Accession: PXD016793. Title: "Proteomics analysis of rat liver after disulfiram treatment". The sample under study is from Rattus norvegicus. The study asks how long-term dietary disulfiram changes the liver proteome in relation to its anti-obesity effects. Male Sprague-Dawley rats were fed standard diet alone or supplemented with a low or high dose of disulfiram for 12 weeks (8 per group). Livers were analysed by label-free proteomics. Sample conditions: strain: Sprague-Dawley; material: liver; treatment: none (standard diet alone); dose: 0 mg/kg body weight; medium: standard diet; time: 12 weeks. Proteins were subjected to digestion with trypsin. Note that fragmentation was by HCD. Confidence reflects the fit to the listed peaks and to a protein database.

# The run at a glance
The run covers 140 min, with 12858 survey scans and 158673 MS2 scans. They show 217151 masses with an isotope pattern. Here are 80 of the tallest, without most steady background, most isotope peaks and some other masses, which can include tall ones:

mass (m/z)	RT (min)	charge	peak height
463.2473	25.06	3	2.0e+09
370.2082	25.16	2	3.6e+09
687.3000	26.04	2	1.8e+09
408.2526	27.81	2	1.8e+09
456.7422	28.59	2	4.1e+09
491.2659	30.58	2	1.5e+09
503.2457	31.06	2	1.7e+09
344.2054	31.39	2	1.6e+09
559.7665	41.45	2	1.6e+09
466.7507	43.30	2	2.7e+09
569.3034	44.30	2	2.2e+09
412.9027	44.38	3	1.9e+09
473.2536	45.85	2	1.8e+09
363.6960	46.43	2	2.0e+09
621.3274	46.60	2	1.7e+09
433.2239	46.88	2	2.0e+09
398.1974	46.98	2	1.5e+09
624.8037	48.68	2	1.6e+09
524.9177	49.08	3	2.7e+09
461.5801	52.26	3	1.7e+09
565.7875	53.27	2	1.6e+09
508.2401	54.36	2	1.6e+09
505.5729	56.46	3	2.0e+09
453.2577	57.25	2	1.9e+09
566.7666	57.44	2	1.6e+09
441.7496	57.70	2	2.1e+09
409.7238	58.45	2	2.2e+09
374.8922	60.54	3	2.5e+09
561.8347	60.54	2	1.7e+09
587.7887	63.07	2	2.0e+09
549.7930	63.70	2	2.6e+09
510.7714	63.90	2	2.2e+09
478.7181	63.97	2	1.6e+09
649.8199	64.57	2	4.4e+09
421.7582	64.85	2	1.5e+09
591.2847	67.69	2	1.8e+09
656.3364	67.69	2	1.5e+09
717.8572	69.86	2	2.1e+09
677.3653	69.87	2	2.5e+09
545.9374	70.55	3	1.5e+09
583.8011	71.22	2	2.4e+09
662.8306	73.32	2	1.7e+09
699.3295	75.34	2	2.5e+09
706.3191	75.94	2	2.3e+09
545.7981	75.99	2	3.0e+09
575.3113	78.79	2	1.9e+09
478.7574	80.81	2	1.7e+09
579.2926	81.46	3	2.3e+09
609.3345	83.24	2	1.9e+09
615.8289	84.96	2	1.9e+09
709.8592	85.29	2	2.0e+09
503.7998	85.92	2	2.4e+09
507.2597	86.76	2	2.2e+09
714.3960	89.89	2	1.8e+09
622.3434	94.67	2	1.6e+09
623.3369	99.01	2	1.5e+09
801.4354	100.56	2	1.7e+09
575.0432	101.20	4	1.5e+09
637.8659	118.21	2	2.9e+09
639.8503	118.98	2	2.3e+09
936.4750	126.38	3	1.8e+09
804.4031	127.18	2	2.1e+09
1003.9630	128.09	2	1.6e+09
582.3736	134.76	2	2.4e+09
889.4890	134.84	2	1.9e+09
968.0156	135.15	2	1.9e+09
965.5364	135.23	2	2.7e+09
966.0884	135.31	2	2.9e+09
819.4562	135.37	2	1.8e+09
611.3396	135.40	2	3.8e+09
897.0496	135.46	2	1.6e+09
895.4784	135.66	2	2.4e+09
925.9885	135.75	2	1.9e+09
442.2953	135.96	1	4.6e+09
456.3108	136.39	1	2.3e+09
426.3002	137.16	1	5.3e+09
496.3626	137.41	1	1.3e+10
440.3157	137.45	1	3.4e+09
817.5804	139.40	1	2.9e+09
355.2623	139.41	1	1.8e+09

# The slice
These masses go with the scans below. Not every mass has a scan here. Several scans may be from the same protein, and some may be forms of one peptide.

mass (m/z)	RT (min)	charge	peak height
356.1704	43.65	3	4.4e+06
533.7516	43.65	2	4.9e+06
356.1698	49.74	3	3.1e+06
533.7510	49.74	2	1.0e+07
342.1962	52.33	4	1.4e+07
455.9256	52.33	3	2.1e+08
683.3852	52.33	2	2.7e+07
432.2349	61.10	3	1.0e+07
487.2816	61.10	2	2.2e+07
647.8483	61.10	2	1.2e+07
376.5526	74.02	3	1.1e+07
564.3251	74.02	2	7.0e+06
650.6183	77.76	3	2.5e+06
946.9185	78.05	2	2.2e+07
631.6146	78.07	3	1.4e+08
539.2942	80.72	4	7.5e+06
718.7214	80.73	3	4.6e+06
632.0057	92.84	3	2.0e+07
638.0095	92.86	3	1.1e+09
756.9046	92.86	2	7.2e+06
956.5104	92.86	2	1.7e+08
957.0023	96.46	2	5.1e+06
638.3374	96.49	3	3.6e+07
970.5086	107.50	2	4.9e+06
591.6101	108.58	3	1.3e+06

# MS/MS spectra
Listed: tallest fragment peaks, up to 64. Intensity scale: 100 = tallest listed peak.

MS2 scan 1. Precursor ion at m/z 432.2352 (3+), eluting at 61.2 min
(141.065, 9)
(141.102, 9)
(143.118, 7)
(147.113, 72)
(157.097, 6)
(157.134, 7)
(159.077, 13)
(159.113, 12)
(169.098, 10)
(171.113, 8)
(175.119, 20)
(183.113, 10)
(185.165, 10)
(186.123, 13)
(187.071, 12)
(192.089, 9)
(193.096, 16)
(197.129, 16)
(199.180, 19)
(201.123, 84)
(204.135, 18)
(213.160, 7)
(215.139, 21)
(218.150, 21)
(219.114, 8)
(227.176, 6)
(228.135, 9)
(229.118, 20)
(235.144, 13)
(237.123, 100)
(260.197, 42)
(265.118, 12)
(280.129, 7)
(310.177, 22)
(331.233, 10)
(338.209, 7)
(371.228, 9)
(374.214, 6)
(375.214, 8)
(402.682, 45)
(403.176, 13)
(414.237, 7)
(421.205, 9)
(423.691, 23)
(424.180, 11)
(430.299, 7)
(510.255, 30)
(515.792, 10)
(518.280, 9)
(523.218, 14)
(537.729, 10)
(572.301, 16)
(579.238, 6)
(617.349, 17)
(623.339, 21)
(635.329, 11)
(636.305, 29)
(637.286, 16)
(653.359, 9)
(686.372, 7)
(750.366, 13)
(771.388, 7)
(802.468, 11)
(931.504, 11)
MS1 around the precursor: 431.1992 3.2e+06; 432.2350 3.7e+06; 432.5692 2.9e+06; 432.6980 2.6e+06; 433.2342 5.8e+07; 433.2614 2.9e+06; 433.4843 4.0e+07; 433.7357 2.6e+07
Peak assignments:
147.113: y1
260.197: y2
518.280: y4
617.349: y5
802.468: y6
931.504: y7
515.792: y8++
265.118: b2
371.228: y3-H2O
237.123: a2
414.237: internal VEK(+57.02)
First choice: TYVEK(+57.02)VEELK
Match probability: 0.90
From: Acyl-CoA-binding protein (Dbi, P11030)

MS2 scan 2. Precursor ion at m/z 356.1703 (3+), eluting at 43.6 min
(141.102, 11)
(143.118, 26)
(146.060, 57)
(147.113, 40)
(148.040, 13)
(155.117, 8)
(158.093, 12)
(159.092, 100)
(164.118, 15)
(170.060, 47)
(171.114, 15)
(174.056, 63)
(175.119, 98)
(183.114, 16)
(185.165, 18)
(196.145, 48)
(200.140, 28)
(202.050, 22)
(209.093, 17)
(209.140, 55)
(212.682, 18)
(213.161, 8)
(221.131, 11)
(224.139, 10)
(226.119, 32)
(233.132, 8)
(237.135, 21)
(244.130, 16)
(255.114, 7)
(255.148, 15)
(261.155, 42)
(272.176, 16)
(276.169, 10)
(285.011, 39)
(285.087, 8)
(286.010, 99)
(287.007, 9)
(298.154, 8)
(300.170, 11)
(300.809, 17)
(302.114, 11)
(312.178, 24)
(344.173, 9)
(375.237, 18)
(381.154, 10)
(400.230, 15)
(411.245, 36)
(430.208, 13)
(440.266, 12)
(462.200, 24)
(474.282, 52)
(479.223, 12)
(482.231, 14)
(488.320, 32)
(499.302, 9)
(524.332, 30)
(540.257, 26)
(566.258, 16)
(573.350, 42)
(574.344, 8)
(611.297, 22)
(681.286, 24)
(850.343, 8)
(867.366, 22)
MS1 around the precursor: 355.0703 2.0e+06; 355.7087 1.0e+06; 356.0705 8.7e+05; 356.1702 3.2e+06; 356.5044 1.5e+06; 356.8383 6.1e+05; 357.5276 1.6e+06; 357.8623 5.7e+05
Peak assignments:
147.113: y1
261.155: y2
479.223: y3
566.258: y4
681.286: y5
867.366: y6
200.140: b2
244.130: y2-NH3
462.200: y3-NH3
850.343: y6-NH3
183.114: b2-NH3
430.208: internal KWD
159.092: immonium W
First choice: AKWDSW(+31.99)NK
Match probability: 0.90
From: Acyl-CoA-binding protein (Dbi, P11030)

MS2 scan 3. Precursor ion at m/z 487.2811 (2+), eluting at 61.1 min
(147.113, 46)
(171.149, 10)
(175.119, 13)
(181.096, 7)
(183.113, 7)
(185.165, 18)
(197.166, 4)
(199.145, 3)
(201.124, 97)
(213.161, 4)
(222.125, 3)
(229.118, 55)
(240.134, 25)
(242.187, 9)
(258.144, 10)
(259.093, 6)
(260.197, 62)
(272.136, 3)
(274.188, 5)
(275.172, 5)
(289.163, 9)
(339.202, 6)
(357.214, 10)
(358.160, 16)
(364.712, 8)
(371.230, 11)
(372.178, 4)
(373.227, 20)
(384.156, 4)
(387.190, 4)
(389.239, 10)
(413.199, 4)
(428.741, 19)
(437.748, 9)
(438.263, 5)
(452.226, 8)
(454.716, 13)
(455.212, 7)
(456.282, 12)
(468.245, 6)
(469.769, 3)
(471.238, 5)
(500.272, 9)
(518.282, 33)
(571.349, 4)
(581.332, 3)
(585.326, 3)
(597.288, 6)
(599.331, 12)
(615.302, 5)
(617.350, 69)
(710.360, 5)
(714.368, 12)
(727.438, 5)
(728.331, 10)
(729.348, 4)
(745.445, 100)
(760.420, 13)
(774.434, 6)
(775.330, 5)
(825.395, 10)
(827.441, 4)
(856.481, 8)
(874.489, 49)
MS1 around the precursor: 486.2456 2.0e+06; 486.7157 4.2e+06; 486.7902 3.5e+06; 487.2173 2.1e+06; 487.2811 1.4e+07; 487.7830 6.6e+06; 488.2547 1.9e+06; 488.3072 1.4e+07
Relative to scan 1, this peptide measures about 321.14 Da lighter. The two peak together, so the shorter may have broken off the longer in the ion source. Recurring here: that scan's y1, y2, y4 and y5.
Peak assignments:
147.113: y1
260.197: y2
389.239: y3
518.282: y4
617.350: y5
745.445: y6
373.227: y6++
874.489: y7
437.748: y7++
229.118: b2
357.214: b3
456.282: b4
585.326: b5
714.368: b6
242.187: y2-H2O
371.230: y3-H2O
500.272: y4-H2O
727.438: y6-H2O
364.712: y6-NH3++
856.481: y7-H2O
428.741: y7-H2O++
339.202: b3-H2O
201.124: a2
240.134: internal EK-H2O
258.144: internal EK
259.093: internal EE
358.160: internal VEE
372.178: internal EEL
First choice: VEKVEELK
Match probability: 0.99
From: Acyl-CoA-binding protein (Dbi, P11030)

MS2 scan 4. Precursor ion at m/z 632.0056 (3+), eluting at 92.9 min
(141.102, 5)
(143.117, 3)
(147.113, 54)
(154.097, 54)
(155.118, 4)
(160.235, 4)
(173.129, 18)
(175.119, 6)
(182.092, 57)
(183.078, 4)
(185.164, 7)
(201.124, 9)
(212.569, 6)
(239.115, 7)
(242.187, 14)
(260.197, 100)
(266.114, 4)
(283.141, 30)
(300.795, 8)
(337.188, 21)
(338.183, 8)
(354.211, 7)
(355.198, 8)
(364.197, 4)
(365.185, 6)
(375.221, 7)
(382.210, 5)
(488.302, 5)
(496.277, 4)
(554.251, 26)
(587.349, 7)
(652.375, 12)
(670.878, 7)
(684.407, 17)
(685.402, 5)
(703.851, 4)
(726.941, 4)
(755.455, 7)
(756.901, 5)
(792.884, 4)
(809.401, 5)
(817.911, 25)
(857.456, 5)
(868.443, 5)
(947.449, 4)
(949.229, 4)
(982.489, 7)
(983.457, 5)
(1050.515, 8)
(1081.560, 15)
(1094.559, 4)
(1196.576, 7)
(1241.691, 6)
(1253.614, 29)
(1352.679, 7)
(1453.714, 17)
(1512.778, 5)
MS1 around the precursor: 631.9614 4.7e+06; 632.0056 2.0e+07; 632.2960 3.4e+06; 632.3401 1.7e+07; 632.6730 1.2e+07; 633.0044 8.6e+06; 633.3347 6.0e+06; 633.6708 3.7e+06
Peak assignments:
147.113: y1
260.197: y2
375.221: y3
488.302: y4
755.455: y7
1241.691: y11
670.878: y12++
1512.778: y14
756.901: y14++
283.141: b3
382.210: b4
554.251: b6
983.457: b10
703.851: b14++
817.911: b16++
242.187: y2-H2O
182.092: b2-H2O
183.078: b2-NH3
266.114: b3-NH3
364.197: b4-H2O
365.185: b4-NH3
809.401: b16-NH3++
354.211: a4
496.277: internal PGLLD
First choice: QAT(-18.01)VGDVNTDRPGLLDLK
Match probability: 0.90
From: Acyl-CoA-binding protein (Dbi, P11030)

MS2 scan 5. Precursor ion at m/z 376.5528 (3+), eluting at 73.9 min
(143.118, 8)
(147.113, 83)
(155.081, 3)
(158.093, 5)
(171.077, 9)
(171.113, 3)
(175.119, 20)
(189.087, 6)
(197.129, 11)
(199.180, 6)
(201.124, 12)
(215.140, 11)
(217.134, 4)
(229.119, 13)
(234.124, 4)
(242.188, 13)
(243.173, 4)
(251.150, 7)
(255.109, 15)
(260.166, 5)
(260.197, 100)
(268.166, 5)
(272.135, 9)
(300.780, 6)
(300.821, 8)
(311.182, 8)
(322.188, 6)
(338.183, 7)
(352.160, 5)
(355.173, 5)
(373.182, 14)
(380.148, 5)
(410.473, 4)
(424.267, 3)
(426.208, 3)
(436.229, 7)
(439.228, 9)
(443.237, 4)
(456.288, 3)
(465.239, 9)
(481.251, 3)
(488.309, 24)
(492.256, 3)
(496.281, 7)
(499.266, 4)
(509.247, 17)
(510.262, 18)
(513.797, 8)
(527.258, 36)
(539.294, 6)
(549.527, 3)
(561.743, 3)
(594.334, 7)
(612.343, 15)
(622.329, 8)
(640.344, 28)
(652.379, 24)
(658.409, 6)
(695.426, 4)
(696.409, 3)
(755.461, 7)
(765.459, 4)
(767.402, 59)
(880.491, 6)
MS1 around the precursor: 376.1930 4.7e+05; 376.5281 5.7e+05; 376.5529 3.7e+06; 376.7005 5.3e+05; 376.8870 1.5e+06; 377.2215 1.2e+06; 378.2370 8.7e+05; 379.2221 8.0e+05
Against scan 4, this peptide measures about 766.36 Da lighter. Recurring here: scan 4's y1, y2, y4 and y7.
Peak assignments:
147.113: y1
260.197: y2
488.309: y4
658.409: y6
755.461: y7
456.288: y8++
513.797: y9++
373.182: b3
527.258: b5
640.344: b6
242.188: y2-H2O
243.173: y2-NH3
355.173: b3-H2O
509.247: b5-H2O
622.329: b6-H2O
189.087: a2
499.266: a5
612.343: a6
143.118: internal GL-CO
155.081: internal PG
171.113: internal GL
201.124: internal LD-CO
229.119: internal LD
268.166: internal PGL
272.135: internal DR
311.182: internal RPG
424.267: internal RPGL
426.208: internal DRPG
First choice: TDRPGLLDLK
Match probability: 0.99
From: Acyl-CoA-binding protein (Dbi, P11030)

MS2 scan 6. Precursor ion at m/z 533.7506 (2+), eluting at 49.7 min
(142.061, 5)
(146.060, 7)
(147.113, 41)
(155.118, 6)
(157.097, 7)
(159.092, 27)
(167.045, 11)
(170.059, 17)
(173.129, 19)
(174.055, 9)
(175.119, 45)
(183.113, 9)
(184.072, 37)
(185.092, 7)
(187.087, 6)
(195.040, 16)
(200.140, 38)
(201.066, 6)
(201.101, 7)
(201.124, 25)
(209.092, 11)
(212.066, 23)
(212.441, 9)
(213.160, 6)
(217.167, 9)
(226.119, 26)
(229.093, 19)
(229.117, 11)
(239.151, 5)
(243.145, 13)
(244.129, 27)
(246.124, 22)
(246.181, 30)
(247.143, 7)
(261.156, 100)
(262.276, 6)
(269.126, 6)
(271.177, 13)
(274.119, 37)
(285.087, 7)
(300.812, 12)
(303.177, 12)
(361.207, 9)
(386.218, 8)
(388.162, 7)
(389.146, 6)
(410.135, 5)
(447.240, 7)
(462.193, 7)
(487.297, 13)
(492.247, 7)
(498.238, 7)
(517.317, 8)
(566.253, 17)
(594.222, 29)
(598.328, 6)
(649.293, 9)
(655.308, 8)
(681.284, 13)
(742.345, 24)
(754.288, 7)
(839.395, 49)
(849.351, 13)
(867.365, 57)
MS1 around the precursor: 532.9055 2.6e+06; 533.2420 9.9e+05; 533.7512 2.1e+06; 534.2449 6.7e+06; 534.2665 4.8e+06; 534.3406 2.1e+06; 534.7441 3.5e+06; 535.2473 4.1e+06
Same neutral mass as scan 2, in a different charge state, but 6 min later. The peaks in common include that scan's b2, y1, y2, y4, y5 and y6.
Peak assignments:
147.113: y1
261.156: y2
566.253: y4
681.284: y5
867.365: y6
498.238: y7++
200.140: b2
386.218: b3
243.145: y2-H2O
244.129: y2-NH3
462.193: y3-NH3
849.351: y6-H2O
183.113: b2-NH3
389.146: internal WDS
159.092: immonium W
First choice: AKWDSW(+31.99)NK
Match probability: 0.85
From: Acyl-CoA-binding protein (Dbi, P11030)

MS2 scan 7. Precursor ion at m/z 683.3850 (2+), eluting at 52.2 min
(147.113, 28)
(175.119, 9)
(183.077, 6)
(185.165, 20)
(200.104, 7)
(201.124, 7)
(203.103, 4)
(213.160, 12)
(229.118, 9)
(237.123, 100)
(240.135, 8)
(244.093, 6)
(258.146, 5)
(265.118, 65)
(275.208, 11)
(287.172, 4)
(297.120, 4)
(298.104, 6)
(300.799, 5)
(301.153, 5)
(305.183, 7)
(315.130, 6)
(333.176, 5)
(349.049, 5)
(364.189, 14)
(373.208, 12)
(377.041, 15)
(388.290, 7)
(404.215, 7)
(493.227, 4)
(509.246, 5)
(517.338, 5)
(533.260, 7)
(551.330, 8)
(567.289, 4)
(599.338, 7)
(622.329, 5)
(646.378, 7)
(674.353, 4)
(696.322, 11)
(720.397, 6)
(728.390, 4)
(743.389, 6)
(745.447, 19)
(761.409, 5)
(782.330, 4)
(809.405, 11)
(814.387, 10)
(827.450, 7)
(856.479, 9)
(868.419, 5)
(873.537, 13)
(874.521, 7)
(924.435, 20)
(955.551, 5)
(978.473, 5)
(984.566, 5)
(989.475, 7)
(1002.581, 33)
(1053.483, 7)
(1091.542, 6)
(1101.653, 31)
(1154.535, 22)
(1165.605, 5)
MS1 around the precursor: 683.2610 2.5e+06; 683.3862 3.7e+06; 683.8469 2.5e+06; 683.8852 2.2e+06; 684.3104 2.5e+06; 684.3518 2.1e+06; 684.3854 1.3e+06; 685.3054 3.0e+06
Compared with scan 1, this peptide measures about 71.07 Da heavier. The peaks in common include that scan's b2 and y1. Moved by the same mass, divided by the ion's charge: that scan's y6 to 873.537 (y7 here), y7 to 1002.581 (y8 here), y8++ to 551.330 (y9++ here).
Peak assignments:
147.113: y1
275.208: y2
388.290: y3
517.338: y4
646.378: y5
745.447: y6
873.537: y7
1002.581: y8
1101.653: y9
551.330: y9++
265.118: b2
364.189: b3
493.227: b4
720.397: b6
978.473: b8
1091.542: b9
984.566: y8-H2O
237.123: a2
201.124: internal VE-CO
229.118: internal VE
240.135: internal EK-H2O
258.146: internal EK
First choice: TYVEKVEELKK
Match probability: 0.99
From: Acyl-CoA-binding protein (Dbi, P11030)
Another precursor seems to contribute: VLTEDELGHPEK, 2+, precursor 683.85. Ions: b2 213.160, y3 373.208, y5 567.289, y9 1053.483, y10 1154.535

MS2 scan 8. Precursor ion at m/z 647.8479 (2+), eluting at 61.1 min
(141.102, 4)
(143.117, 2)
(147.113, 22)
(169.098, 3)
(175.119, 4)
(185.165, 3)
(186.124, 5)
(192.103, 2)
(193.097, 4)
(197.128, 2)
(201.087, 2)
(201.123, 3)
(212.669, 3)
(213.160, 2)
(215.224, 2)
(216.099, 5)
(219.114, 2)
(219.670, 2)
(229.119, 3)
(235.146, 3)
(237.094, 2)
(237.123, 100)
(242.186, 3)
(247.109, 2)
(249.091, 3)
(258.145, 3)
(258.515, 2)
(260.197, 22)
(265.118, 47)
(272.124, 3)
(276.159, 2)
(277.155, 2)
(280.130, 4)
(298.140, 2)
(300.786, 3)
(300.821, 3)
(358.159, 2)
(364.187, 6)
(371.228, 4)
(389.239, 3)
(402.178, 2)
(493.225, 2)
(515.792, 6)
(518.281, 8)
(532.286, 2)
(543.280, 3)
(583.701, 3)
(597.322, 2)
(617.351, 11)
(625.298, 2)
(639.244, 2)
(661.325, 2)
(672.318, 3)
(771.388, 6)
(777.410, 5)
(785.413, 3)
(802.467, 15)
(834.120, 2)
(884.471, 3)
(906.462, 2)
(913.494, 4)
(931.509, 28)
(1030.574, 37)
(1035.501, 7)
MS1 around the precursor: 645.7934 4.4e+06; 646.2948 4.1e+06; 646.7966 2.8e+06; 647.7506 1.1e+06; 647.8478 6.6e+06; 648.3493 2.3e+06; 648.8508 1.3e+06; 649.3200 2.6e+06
Same neutral mass as scan 1, at another charge and at about the same time. Recurring here: scan 1's b2, y1, y2, y4, y5, y6, y7 and y8++.
Peak assignments:
147.113: y1
260.197: y2
389.239: y3
518.281: y4
617.351: y5
802.467: y6
931.509: y7
1030.574: y8
515.792: y8++
597.322: y9++
265.118: b2
364.187: b3
493.225: b4
777.410: b6
906.462: b7
1035.501: b8
242.186: y2-H2O
371.228: y3-H2O
913.494: y7-H2O
247.109: b2-H2O
661.325: b5-NH3
237.123: a2
201.123: internal VE-CO
229.119: internal VE
358.159: internal VEE
543.280: internal EK(+57.02)VE
First choice: TYVEK(+57.02)VEELK
Match probability: 0.90
From: Acyl-CoA-binding protein (Dbi, P11030)

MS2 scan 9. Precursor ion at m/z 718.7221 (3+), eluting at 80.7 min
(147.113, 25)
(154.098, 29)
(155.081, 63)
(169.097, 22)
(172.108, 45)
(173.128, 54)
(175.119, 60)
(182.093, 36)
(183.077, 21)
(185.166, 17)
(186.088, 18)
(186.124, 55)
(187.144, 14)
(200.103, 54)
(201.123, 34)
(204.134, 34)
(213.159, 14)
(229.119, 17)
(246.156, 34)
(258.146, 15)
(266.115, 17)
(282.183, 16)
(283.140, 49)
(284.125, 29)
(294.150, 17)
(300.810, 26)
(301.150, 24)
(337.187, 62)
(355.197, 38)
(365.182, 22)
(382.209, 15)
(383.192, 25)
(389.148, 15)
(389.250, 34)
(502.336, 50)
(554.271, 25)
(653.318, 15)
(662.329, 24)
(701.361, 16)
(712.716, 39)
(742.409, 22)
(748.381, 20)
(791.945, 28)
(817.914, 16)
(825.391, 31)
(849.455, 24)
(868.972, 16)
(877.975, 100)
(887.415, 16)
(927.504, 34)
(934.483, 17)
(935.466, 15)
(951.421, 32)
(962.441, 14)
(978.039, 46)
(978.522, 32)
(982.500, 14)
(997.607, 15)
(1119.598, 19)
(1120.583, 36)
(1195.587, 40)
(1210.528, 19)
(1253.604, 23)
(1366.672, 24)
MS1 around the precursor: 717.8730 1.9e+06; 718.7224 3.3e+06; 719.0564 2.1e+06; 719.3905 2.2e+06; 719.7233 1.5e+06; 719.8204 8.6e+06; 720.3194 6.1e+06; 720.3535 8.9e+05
Peak assignments:
147.113: y1
204.134: y2
389.250: y3
502.336: y4
997.607: y9
742.409: y13++
791.945: y14++
849.455: y15++
877.975: y16++
927.504: y17++
978.039: y18++
200.103: b2
301.150: b3
186.124: y2-H2O
868.972: y16-H2O++
182.093: b2-H2O
183.077: b2-NH3
283.140: b3-H2O
284.125: b3-NH3
382.209: b4-H2O
383.192: b4-NH3
653.318: b7-H2O
817.914: b16-H2O++
172.108: a2
712.716: precursor-H2O+++
155.081: internal PG
173.128: internal TV-CO
201.123: internal TV
229.119: internal LD
258.146: internal TVG
First choice: QATVGDVNTDRPGLLDLK(+57.02)GK
Match probability: 0.85
From: Acyl-CoA-binding protein (Dbi, P11030)

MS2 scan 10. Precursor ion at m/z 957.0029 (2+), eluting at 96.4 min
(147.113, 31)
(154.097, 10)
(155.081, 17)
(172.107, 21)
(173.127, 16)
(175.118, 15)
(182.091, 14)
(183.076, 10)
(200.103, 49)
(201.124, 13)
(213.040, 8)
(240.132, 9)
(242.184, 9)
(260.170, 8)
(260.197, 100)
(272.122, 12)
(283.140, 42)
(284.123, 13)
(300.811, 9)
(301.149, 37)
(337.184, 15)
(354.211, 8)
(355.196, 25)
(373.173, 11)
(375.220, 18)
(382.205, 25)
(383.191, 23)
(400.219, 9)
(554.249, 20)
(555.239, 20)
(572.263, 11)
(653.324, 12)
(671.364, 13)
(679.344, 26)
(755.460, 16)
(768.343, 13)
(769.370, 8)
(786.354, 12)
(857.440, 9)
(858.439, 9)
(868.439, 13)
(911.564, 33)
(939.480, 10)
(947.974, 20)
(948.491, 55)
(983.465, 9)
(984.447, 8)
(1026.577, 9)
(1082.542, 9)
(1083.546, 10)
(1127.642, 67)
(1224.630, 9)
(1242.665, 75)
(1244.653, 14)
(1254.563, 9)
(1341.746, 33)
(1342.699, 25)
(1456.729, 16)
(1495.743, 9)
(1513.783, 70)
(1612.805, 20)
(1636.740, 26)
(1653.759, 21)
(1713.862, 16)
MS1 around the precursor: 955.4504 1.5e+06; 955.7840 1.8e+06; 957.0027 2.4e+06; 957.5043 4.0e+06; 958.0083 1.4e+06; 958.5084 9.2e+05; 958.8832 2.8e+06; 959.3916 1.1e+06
Against scan 4, this peptide measures about 19.00 Da heavier. Recurring here: that scan's y1, y2, y3 and y7.
Peak assignments:
147.113: y1
260.197: y2
375.220: y3
755.460: y7
911.564: y8
1026.577: y9
1127.642: y10
1242.665: y11
1341.746: y12
671.364: y12++
1513.783: y14
857.440: y16++
200.103: b2
301.149: b3
400.219: b4
572.263: b6
786.354: b8
242.184: y2-H2O
182.091: b2-H2O
183.076: b2-NH3
283.140: b3-H2O
284.123: b3-NH3
382.205: b4-H2O
383.191: b4-NH3
554.249: b6-H2O
555.239: b6-NH3
653.324: b7-H2O
768.343: b8-H2O
172.107: a2
948.491: precursor-NH3++
155.081: internal PG
173.127: internal TV-CO
201.124: internal TV
272.122: internal VGD
373.173: internal TVGD
First choice: QATVGDVN(+0.98)TDRPGLLDLK
Match probability: 0.99
From: Acyl-CoA-binding protein (Dbi, P11030)

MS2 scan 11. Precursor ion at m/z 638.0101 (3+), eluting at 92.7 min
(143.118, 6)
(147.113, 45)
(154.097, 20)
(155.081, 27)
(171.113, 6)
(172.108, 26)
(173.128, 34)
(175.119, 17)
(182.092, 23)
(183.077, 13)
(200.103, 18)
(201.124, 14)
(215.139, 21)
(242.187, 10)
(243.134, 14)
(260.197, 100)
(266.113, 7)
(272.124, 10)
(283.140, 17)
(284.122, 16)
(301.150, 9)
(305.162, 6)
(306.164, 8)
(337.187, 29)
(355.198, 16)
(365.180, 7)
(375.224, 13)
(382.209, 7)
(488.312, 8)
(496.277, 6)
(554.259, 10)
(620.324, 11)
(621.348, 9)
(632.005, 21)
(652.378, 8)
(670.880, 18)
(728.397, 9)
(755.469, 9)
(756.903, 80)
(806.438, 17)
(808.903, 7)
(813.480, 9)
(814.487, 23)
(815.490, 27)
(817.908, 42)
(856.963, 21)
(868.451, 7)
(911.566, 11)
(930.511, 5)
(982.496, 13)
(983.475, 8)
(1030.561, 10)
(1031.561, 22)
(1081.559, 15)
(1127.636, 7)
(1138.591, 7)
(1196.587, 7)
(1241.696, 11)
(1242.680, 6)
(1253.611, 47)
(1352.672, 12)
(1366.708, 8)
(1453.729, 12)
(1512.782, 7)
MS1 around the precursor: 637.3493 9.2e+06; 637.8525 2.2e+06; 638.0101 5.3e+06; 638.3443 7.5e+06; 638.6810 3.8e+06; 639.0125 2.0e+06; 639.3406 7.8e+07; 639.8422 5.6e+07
Relative to scan 10, the neutral mass is about 0.98 Da lighter. Shared peaks include scan 10's b2, b3, y1, y2, y3, y7, y8 and y10. Moved by the same mass, divided by the ion's charge: that scan's y11 to 1241.696, y12++ to 670.880, y16++ to 856.963.
Peak assignments:
147.113: y1
260.197: y2
375.224: y3
488.312: y4
755.469: y7
911.566: y8
1127.636: y10
1241.696: y11
621.348: y11++
670.880: y12++
728.397: y13++
756.903: y14++
806.438: y15++
856.963: y16++
200.103: b2
301.150: b3
242.187: y2-H2O
182.092: b2-H2O
183.077: b2-NH3
283.140: b3-H2O
284.122: b3-NH3
382.209: b4-H2O
554.259: b6-H2O
817.908: b16-H2O++
172.108: a2
632.005: precursor-H2O+++
143.118: internal GL-CO
155.081: internal PG
171.113: internal GL
173.128: internal TV-CO
201.124: internal TV
272.124: internal VGD
496.277: internal PGLLD
First choice: QATVGDVNTDRPGLLDLK
Match probability: 0.99
From: Acyl-CoA-binding protein (Dbi, P11030)

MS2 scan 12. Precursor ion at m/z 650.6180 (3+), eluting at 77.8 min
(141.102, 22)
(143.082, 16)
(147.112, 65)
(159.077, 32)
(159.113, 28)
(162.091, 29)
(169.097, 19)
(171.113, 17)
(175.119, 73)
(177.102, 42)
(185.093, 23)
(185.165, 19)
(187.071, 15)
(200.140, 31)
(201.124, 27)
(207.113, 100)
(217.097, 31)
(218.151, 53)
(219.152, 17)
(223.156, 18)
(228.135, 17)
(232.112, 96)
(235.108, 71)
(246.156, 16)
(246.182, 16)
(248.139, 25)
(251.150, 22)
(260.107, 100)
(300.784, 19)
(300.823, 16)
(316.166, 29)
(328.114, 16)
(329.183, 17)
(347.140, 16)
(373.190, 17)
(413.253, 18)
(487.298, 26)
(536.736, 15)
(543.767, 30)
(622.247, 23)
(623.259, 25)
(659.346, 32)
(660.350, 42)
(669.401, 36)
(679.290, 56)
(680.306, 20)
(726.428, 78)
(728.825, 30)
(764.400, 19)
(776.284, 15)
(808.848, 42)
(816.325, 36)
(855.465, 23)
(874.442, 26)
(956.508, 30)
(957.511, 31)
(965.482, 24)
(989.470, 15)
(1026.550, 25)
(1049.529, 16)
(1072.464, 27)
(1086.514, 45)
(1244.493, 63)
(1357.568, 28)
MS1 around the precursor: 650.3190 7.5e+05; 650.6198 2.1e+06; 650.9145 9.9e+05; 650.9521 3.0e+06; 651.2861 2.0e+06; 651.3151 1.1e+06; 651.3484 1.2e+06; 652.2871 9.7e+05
Peak assignments:
147.112: y1
218.151: y2
622.247: y5
816.325: y6
1072.464: y8
536.736: y8++
1244.493: y10
1357.568: y11
679.290: y11++
728.825: y12++
808.848: y13++
235.108: b2
200.140: y2-H2O
201.124: y2-NH3
329.183: y3-H2O
217.097: b2-H2O
316.166: b3-H2O
207.113: a2
347.140: internal SVC(+57.02)
373.190: internal C(+57.02)VL
219.152: y2 isotope
First choice: FSVC(+57.02)VLGDQQH(+57.02)C(+57.02)DEAK
Match probability: 0.90
From: Large ribosomal subunit protein uL1 (Rpl10a, P62907)

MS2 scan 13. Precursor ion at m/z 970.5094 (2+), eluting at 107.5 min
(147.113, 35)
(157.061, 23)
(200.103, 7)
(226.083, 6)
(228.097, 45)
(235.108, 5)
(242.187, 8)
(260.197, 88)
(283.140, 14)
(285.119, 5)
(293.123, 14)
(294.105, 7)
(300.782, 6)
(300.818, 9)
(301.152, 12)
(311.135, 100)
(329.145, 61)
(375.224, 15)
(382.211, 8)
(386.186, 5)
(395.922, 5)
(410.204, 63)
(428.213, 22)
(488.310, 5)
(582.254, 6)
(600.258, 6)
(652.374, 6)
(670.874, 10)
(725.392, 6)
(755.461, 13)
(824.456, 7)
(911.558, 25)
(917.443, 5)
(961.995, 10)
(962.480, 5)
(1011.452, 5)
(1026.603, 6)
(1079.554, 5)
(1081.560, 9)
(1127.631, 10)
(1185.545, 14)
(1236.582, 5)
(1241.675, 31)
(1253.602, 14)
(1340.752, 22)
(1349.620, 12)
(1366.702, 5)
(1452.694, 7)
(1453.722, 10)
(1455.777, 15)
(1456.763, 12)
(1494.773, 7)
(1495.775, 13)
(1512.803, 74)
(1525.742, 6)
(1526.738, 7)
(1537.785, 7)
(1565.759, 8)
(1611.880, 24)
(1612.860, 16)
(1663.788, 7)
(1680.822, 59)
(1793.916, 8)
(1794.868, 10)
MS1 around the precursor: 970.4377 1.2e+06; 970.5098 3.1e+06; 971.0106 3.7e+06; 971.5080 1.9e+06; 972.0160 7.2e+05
Compared with scan 11, the neutral mass is about 28.00 Da heavier. Recurring here: that scan's y2, y3, y4, y7, y8, y10, y11 and y12++. Shifted by that mass: that scan's b2 to 228.097, b3 to 329.145.
Peak assignments:
147.113: y1
260.197: y2
375.224: y3
488.310: y4
755.461: y7
911.558: y8
1026.603: y9
1127.631: y10
1241.675: y11
1340.752: y12
670.874: y12++
1455.777: y13
1512.803: y14
1611.880: y15
157.061: b1
228.097: b2
329.145: b3
428.213: b4
600.258: b6
1185.545: b11
1452.694: b14
1680.822: b16
1793.916: b17
242.187: y2-H2O
1494.773: y14-H2O
1495.775: y14-NH3
311.135: b3-H2O
410.204: b4-H2O
582.254: b6-H2O
1011.452: b10-H2O
1663.788: b16-NH3
200.103: a2
301.152: a3
961.995: precursor-NH3++
First choice: (+27.99)-QATVGDVNTDRPGLLDLK
Match probability: 0.90
From: Acyl-CoA-binding protein (Dbi, P11030)

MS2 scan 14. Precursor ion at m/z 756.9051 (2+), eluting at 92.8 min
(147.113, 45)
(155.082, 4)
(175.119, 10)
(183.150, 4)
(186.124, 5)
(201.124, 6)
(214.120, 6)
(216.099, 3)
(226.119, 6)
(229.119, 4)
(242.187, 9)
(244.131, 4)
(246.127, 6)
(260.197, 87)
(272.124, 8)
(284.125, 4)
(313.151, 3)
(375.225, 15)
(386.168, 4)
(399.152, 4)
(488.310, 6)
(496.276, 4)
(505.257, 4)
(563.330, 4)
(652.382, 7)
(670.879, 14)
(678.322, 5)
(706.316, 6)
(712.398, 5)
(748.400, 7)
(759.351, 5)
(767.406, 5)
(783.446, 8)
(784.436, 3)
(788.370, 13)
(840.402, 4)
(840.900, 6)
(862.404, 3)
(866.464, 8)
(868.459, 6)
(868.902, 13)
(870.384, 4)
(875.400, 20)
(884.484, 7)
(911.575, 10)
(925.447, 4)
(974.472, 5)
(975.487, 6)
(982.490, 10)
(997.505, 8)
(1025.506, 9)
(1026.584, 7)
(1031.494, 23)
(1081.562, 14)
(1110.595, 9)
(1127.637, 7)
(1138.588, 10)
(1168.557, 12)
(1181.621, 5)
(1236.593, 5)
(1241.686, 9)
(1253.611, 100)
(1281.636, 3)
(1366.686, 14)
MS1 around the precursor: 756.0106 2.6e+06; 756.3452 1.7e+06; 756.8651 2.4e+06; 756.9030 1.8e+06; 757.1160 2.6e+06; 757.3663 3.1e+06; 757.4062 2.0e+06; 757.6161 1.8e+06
Relative to scan 5, this peptide measures about 385.16 Da heavier. The peaks in common include that scan's y1, y2 and y4. Moved by the same mass: scan 5's b6 to 1025.506 (b10 here).
Peak assignments:
147.113: y1
260.197: y2
375.225: y3
488.310: y4
911.575: y8
1026.584: y9
1127.637: y10
1241.686: y11
670.879: y12++
272.124: b3
386.168: b4
1025.506: b10
1138.588: b11
1253.611: b12
1366.686: b13
242.187: y2-H2O
1236.593: b12-NH3
244.131: a3
997.505: a10
1110.595: a11
748.400: precursor-NH3++
155.082: internal PG
186.124: internal VN-CO
201.124: internal LD-CO
214.120: internal VN
216.099: internal NT
229.119: internal LD
496.276: internal PGLLD
First choice: GDVNTDRPGLLDLK
Match probability: 0.99
From: Acyl-CoA-binding protein (Dbi, P11030)

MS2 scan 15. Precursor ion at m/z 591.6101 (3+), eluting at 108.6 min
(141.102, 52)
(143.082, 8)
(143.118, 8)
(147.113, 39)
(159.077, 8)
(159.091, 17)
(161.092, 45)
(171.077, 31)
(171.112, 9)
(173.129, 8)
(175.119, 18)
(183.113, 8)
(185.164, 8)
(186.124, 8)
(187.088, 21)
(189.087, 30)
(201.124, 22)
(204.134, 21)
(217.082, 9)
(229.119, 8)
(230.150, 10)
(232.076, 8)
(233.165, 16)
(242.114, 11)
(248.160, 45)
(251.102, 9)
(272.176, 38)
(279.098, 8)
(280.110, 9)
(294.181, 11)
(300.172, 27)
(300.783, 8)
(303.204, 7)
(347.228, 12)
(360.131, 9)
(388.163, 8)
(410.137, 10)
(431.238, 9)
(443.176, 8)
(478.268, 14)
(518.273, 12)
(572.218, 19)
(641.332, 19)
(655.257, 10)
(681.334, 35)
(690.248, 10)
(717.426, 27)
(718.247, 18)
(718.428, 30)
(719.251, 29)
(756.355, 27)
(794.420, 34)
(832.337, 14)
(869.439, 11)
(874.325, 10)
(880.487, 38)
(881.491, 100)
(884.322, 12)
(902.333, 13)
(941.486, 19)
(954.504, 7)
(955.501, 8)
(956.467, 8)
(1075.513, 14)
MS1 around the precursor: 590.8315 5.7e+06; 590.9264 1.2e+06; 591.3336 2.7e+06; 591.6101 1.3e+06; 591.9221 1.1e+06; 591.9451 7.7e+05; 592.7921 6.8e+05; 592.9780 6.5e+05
Peak assignments:
147.113: y1
294.181: y2
431.238: y3
518.273: y4
681.334: y5
794.420: y6
941.486: y7
443.176: b4
572.218: b5
719.251: b6
832.337: b7
655.257: b6-CH4SO
171.112: a2
388.163: internal YSH
First choice: PTDEEM(+15.99)LFIYSHFK
Match probability: 0.99
From: Acyl-CoA-binding protein (Dbi, P11030)

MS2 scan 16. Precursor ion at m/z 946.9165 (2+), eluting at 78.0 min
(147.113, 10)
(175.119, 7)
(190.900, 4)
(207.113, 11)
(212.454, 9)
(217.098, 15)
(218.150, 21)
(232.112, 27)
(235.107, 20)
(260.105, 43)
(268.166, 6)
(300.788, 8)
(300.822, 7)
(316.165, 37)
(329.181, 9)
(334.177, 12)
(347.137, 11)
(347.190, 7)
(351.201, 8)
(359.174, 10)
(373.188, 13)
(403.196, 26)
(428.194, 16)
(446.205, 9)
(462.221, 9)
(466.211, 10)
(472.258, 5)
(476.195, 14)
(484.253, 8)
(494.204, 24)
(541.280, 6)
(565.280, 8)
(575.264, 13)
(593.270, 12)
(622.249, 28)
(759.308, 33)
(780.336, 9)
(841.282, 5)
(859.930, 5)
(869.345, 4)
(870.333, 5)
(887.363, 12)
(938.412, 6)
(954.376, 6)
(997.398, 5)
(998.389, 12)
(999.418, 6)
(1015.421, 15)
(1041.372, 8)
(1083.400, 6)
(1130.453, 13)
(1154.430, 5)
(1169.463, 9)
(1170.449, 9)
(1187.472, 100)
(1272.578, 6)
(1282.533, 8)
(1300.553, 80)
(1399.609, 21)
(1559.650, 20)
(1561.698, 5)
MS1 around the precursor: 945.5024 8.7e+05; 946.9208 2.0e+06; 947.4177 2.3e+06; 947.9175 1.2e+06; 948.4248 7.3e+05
Compared with scan 12, the neutral mass is about 57.01 Da lighter. The peaks in common include scan 12's b2, y1, y2 and y5. Moved by the same mass, divided by the ion's charge: scan 12's y6 to 759.308, y10 to 1187.472, y11 to 1300.553, y13++ to 780.336.
Peak assignments:
147.113: y1
218.150: y2
347.190: y3
462.221: y4
622.249: y5
759.308: y6
887.363: y7
1015.421: y8
1130.453: y9
1187.472: y10
1300.553: y11
1399.609: y12
1559.650: y13
780.336: y13++
235.107: b2
334.177: b3
494.204: b4
593.270: b5
329.181: y3-H2O
869.345: y7-H2O
870.333: y7-NH3
997.398: y8-H2O
998.389: y8-NH3
1169.463: y10-H2O
1170.449: y10-NH3
1282.533: y11-H2O
217.098: b2-H2O
316.165: b3-H2O
476.195: b4-H2O
575.264: b5-H2O
207.113: a2
466.211: a4
565.280: a5
938.412: precursor-NH3++
232.112: internal VC(+57.02)-CO
260.105: internal VC(+57.02)
347.137: internal SVC(+57.02)
359.174: internal VC(+57.02)V
373.188: internal C(+57.02)VL
446.205: internal SVC(+57.02)V
472.258: internal VC(+57.02)VL
First choice: FSVC(+57.02)VLGDQQHC(+57.02)DEAK
Match probability: 0.99
From: Large ribosomal subunit protein uL1 (Rpl10a, P62907)

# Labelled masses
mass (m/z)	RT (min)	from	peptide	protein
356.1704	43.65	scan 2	AKWDSW(+31.99)NK	Dbi
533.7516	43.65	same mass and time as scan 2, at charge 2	AKWDSW(+31.99)NK	Dbi
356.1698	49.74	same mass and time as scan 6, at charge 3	AKWDSW(+31.99)NK	Dbi
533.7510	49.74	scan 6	AKWDSW(+31.99)NK	Dbi
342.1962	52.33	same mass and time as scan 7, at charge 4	TYVEKVEELKK	Dbi
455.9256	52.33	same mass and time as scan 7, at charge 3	TYVEKVEELKK	Dbi
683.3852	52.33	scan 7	TYVEKVEELKK	Dbi
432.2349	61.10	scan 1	TYVEK(+57.02)VEELK	Dbi
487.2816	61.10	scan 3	VEKVEELK	Dbi
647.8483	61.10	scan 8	TYVEK(+57.02)VEELK	Dbi
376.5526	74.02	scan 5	TDRPGLLDLK	Dbi
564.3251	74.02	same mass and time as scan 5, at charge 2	TDRPGLLDLK	Dbi
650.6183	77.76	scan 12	FSVC(+57.02)VLGDQQH(+57.02)C(+57.02)DEAK	Rpl10a
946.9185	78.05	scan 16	FSVC(+57.02)VLGDQQHC(+57.02)DEAK	Rpl10a
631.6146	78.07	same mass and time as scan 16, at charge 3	FSVC(+57.02)VLGDQQHC(+57.02)DEAK	Rpl10a
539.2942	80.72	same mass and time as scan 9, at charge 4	QATVGDVNTDRPGLLDLK(+57.02)GK	Dbi
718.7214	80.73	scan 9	QATVGDVNTDRPGLLDLK(+57.02)GK	Dbi
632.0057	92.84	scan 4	QAT(-18.01)VGDVNTDRPGLLDLK	Dbi
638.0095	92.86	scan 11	QATVGDVNTDRPGLLDLK	Dbi
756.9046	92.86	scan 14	GDVNTDRPGLLDLK	Dbi
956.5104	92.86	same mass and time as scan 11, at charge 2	QATVGDVNTDRPGLLDLK	Dbi
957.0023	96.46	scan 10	QATVGDVN(+0.98)TDRPGLLDLK	Dbi
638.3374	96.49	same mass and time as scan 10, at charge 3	QATVGDVN(+0.98)TDRPGLLDLK	Dbi
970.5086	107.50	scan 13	(+27.99)-QATVGDVNTDRPGLLDLK	Dbi
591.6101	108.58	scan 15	PTDEEM(+15.99)LFIYSHFK	Dbi

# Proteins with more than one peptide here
- Scans 1, 2, 3, 4, 5, 6, 7, 8, 9, 10, 11, 13, 14 and 15: 9 peptides of Acyl-CoA-binding protein (Dbi, P11030). These scans cover residues 20-61 and 73-83 of its 87 residues.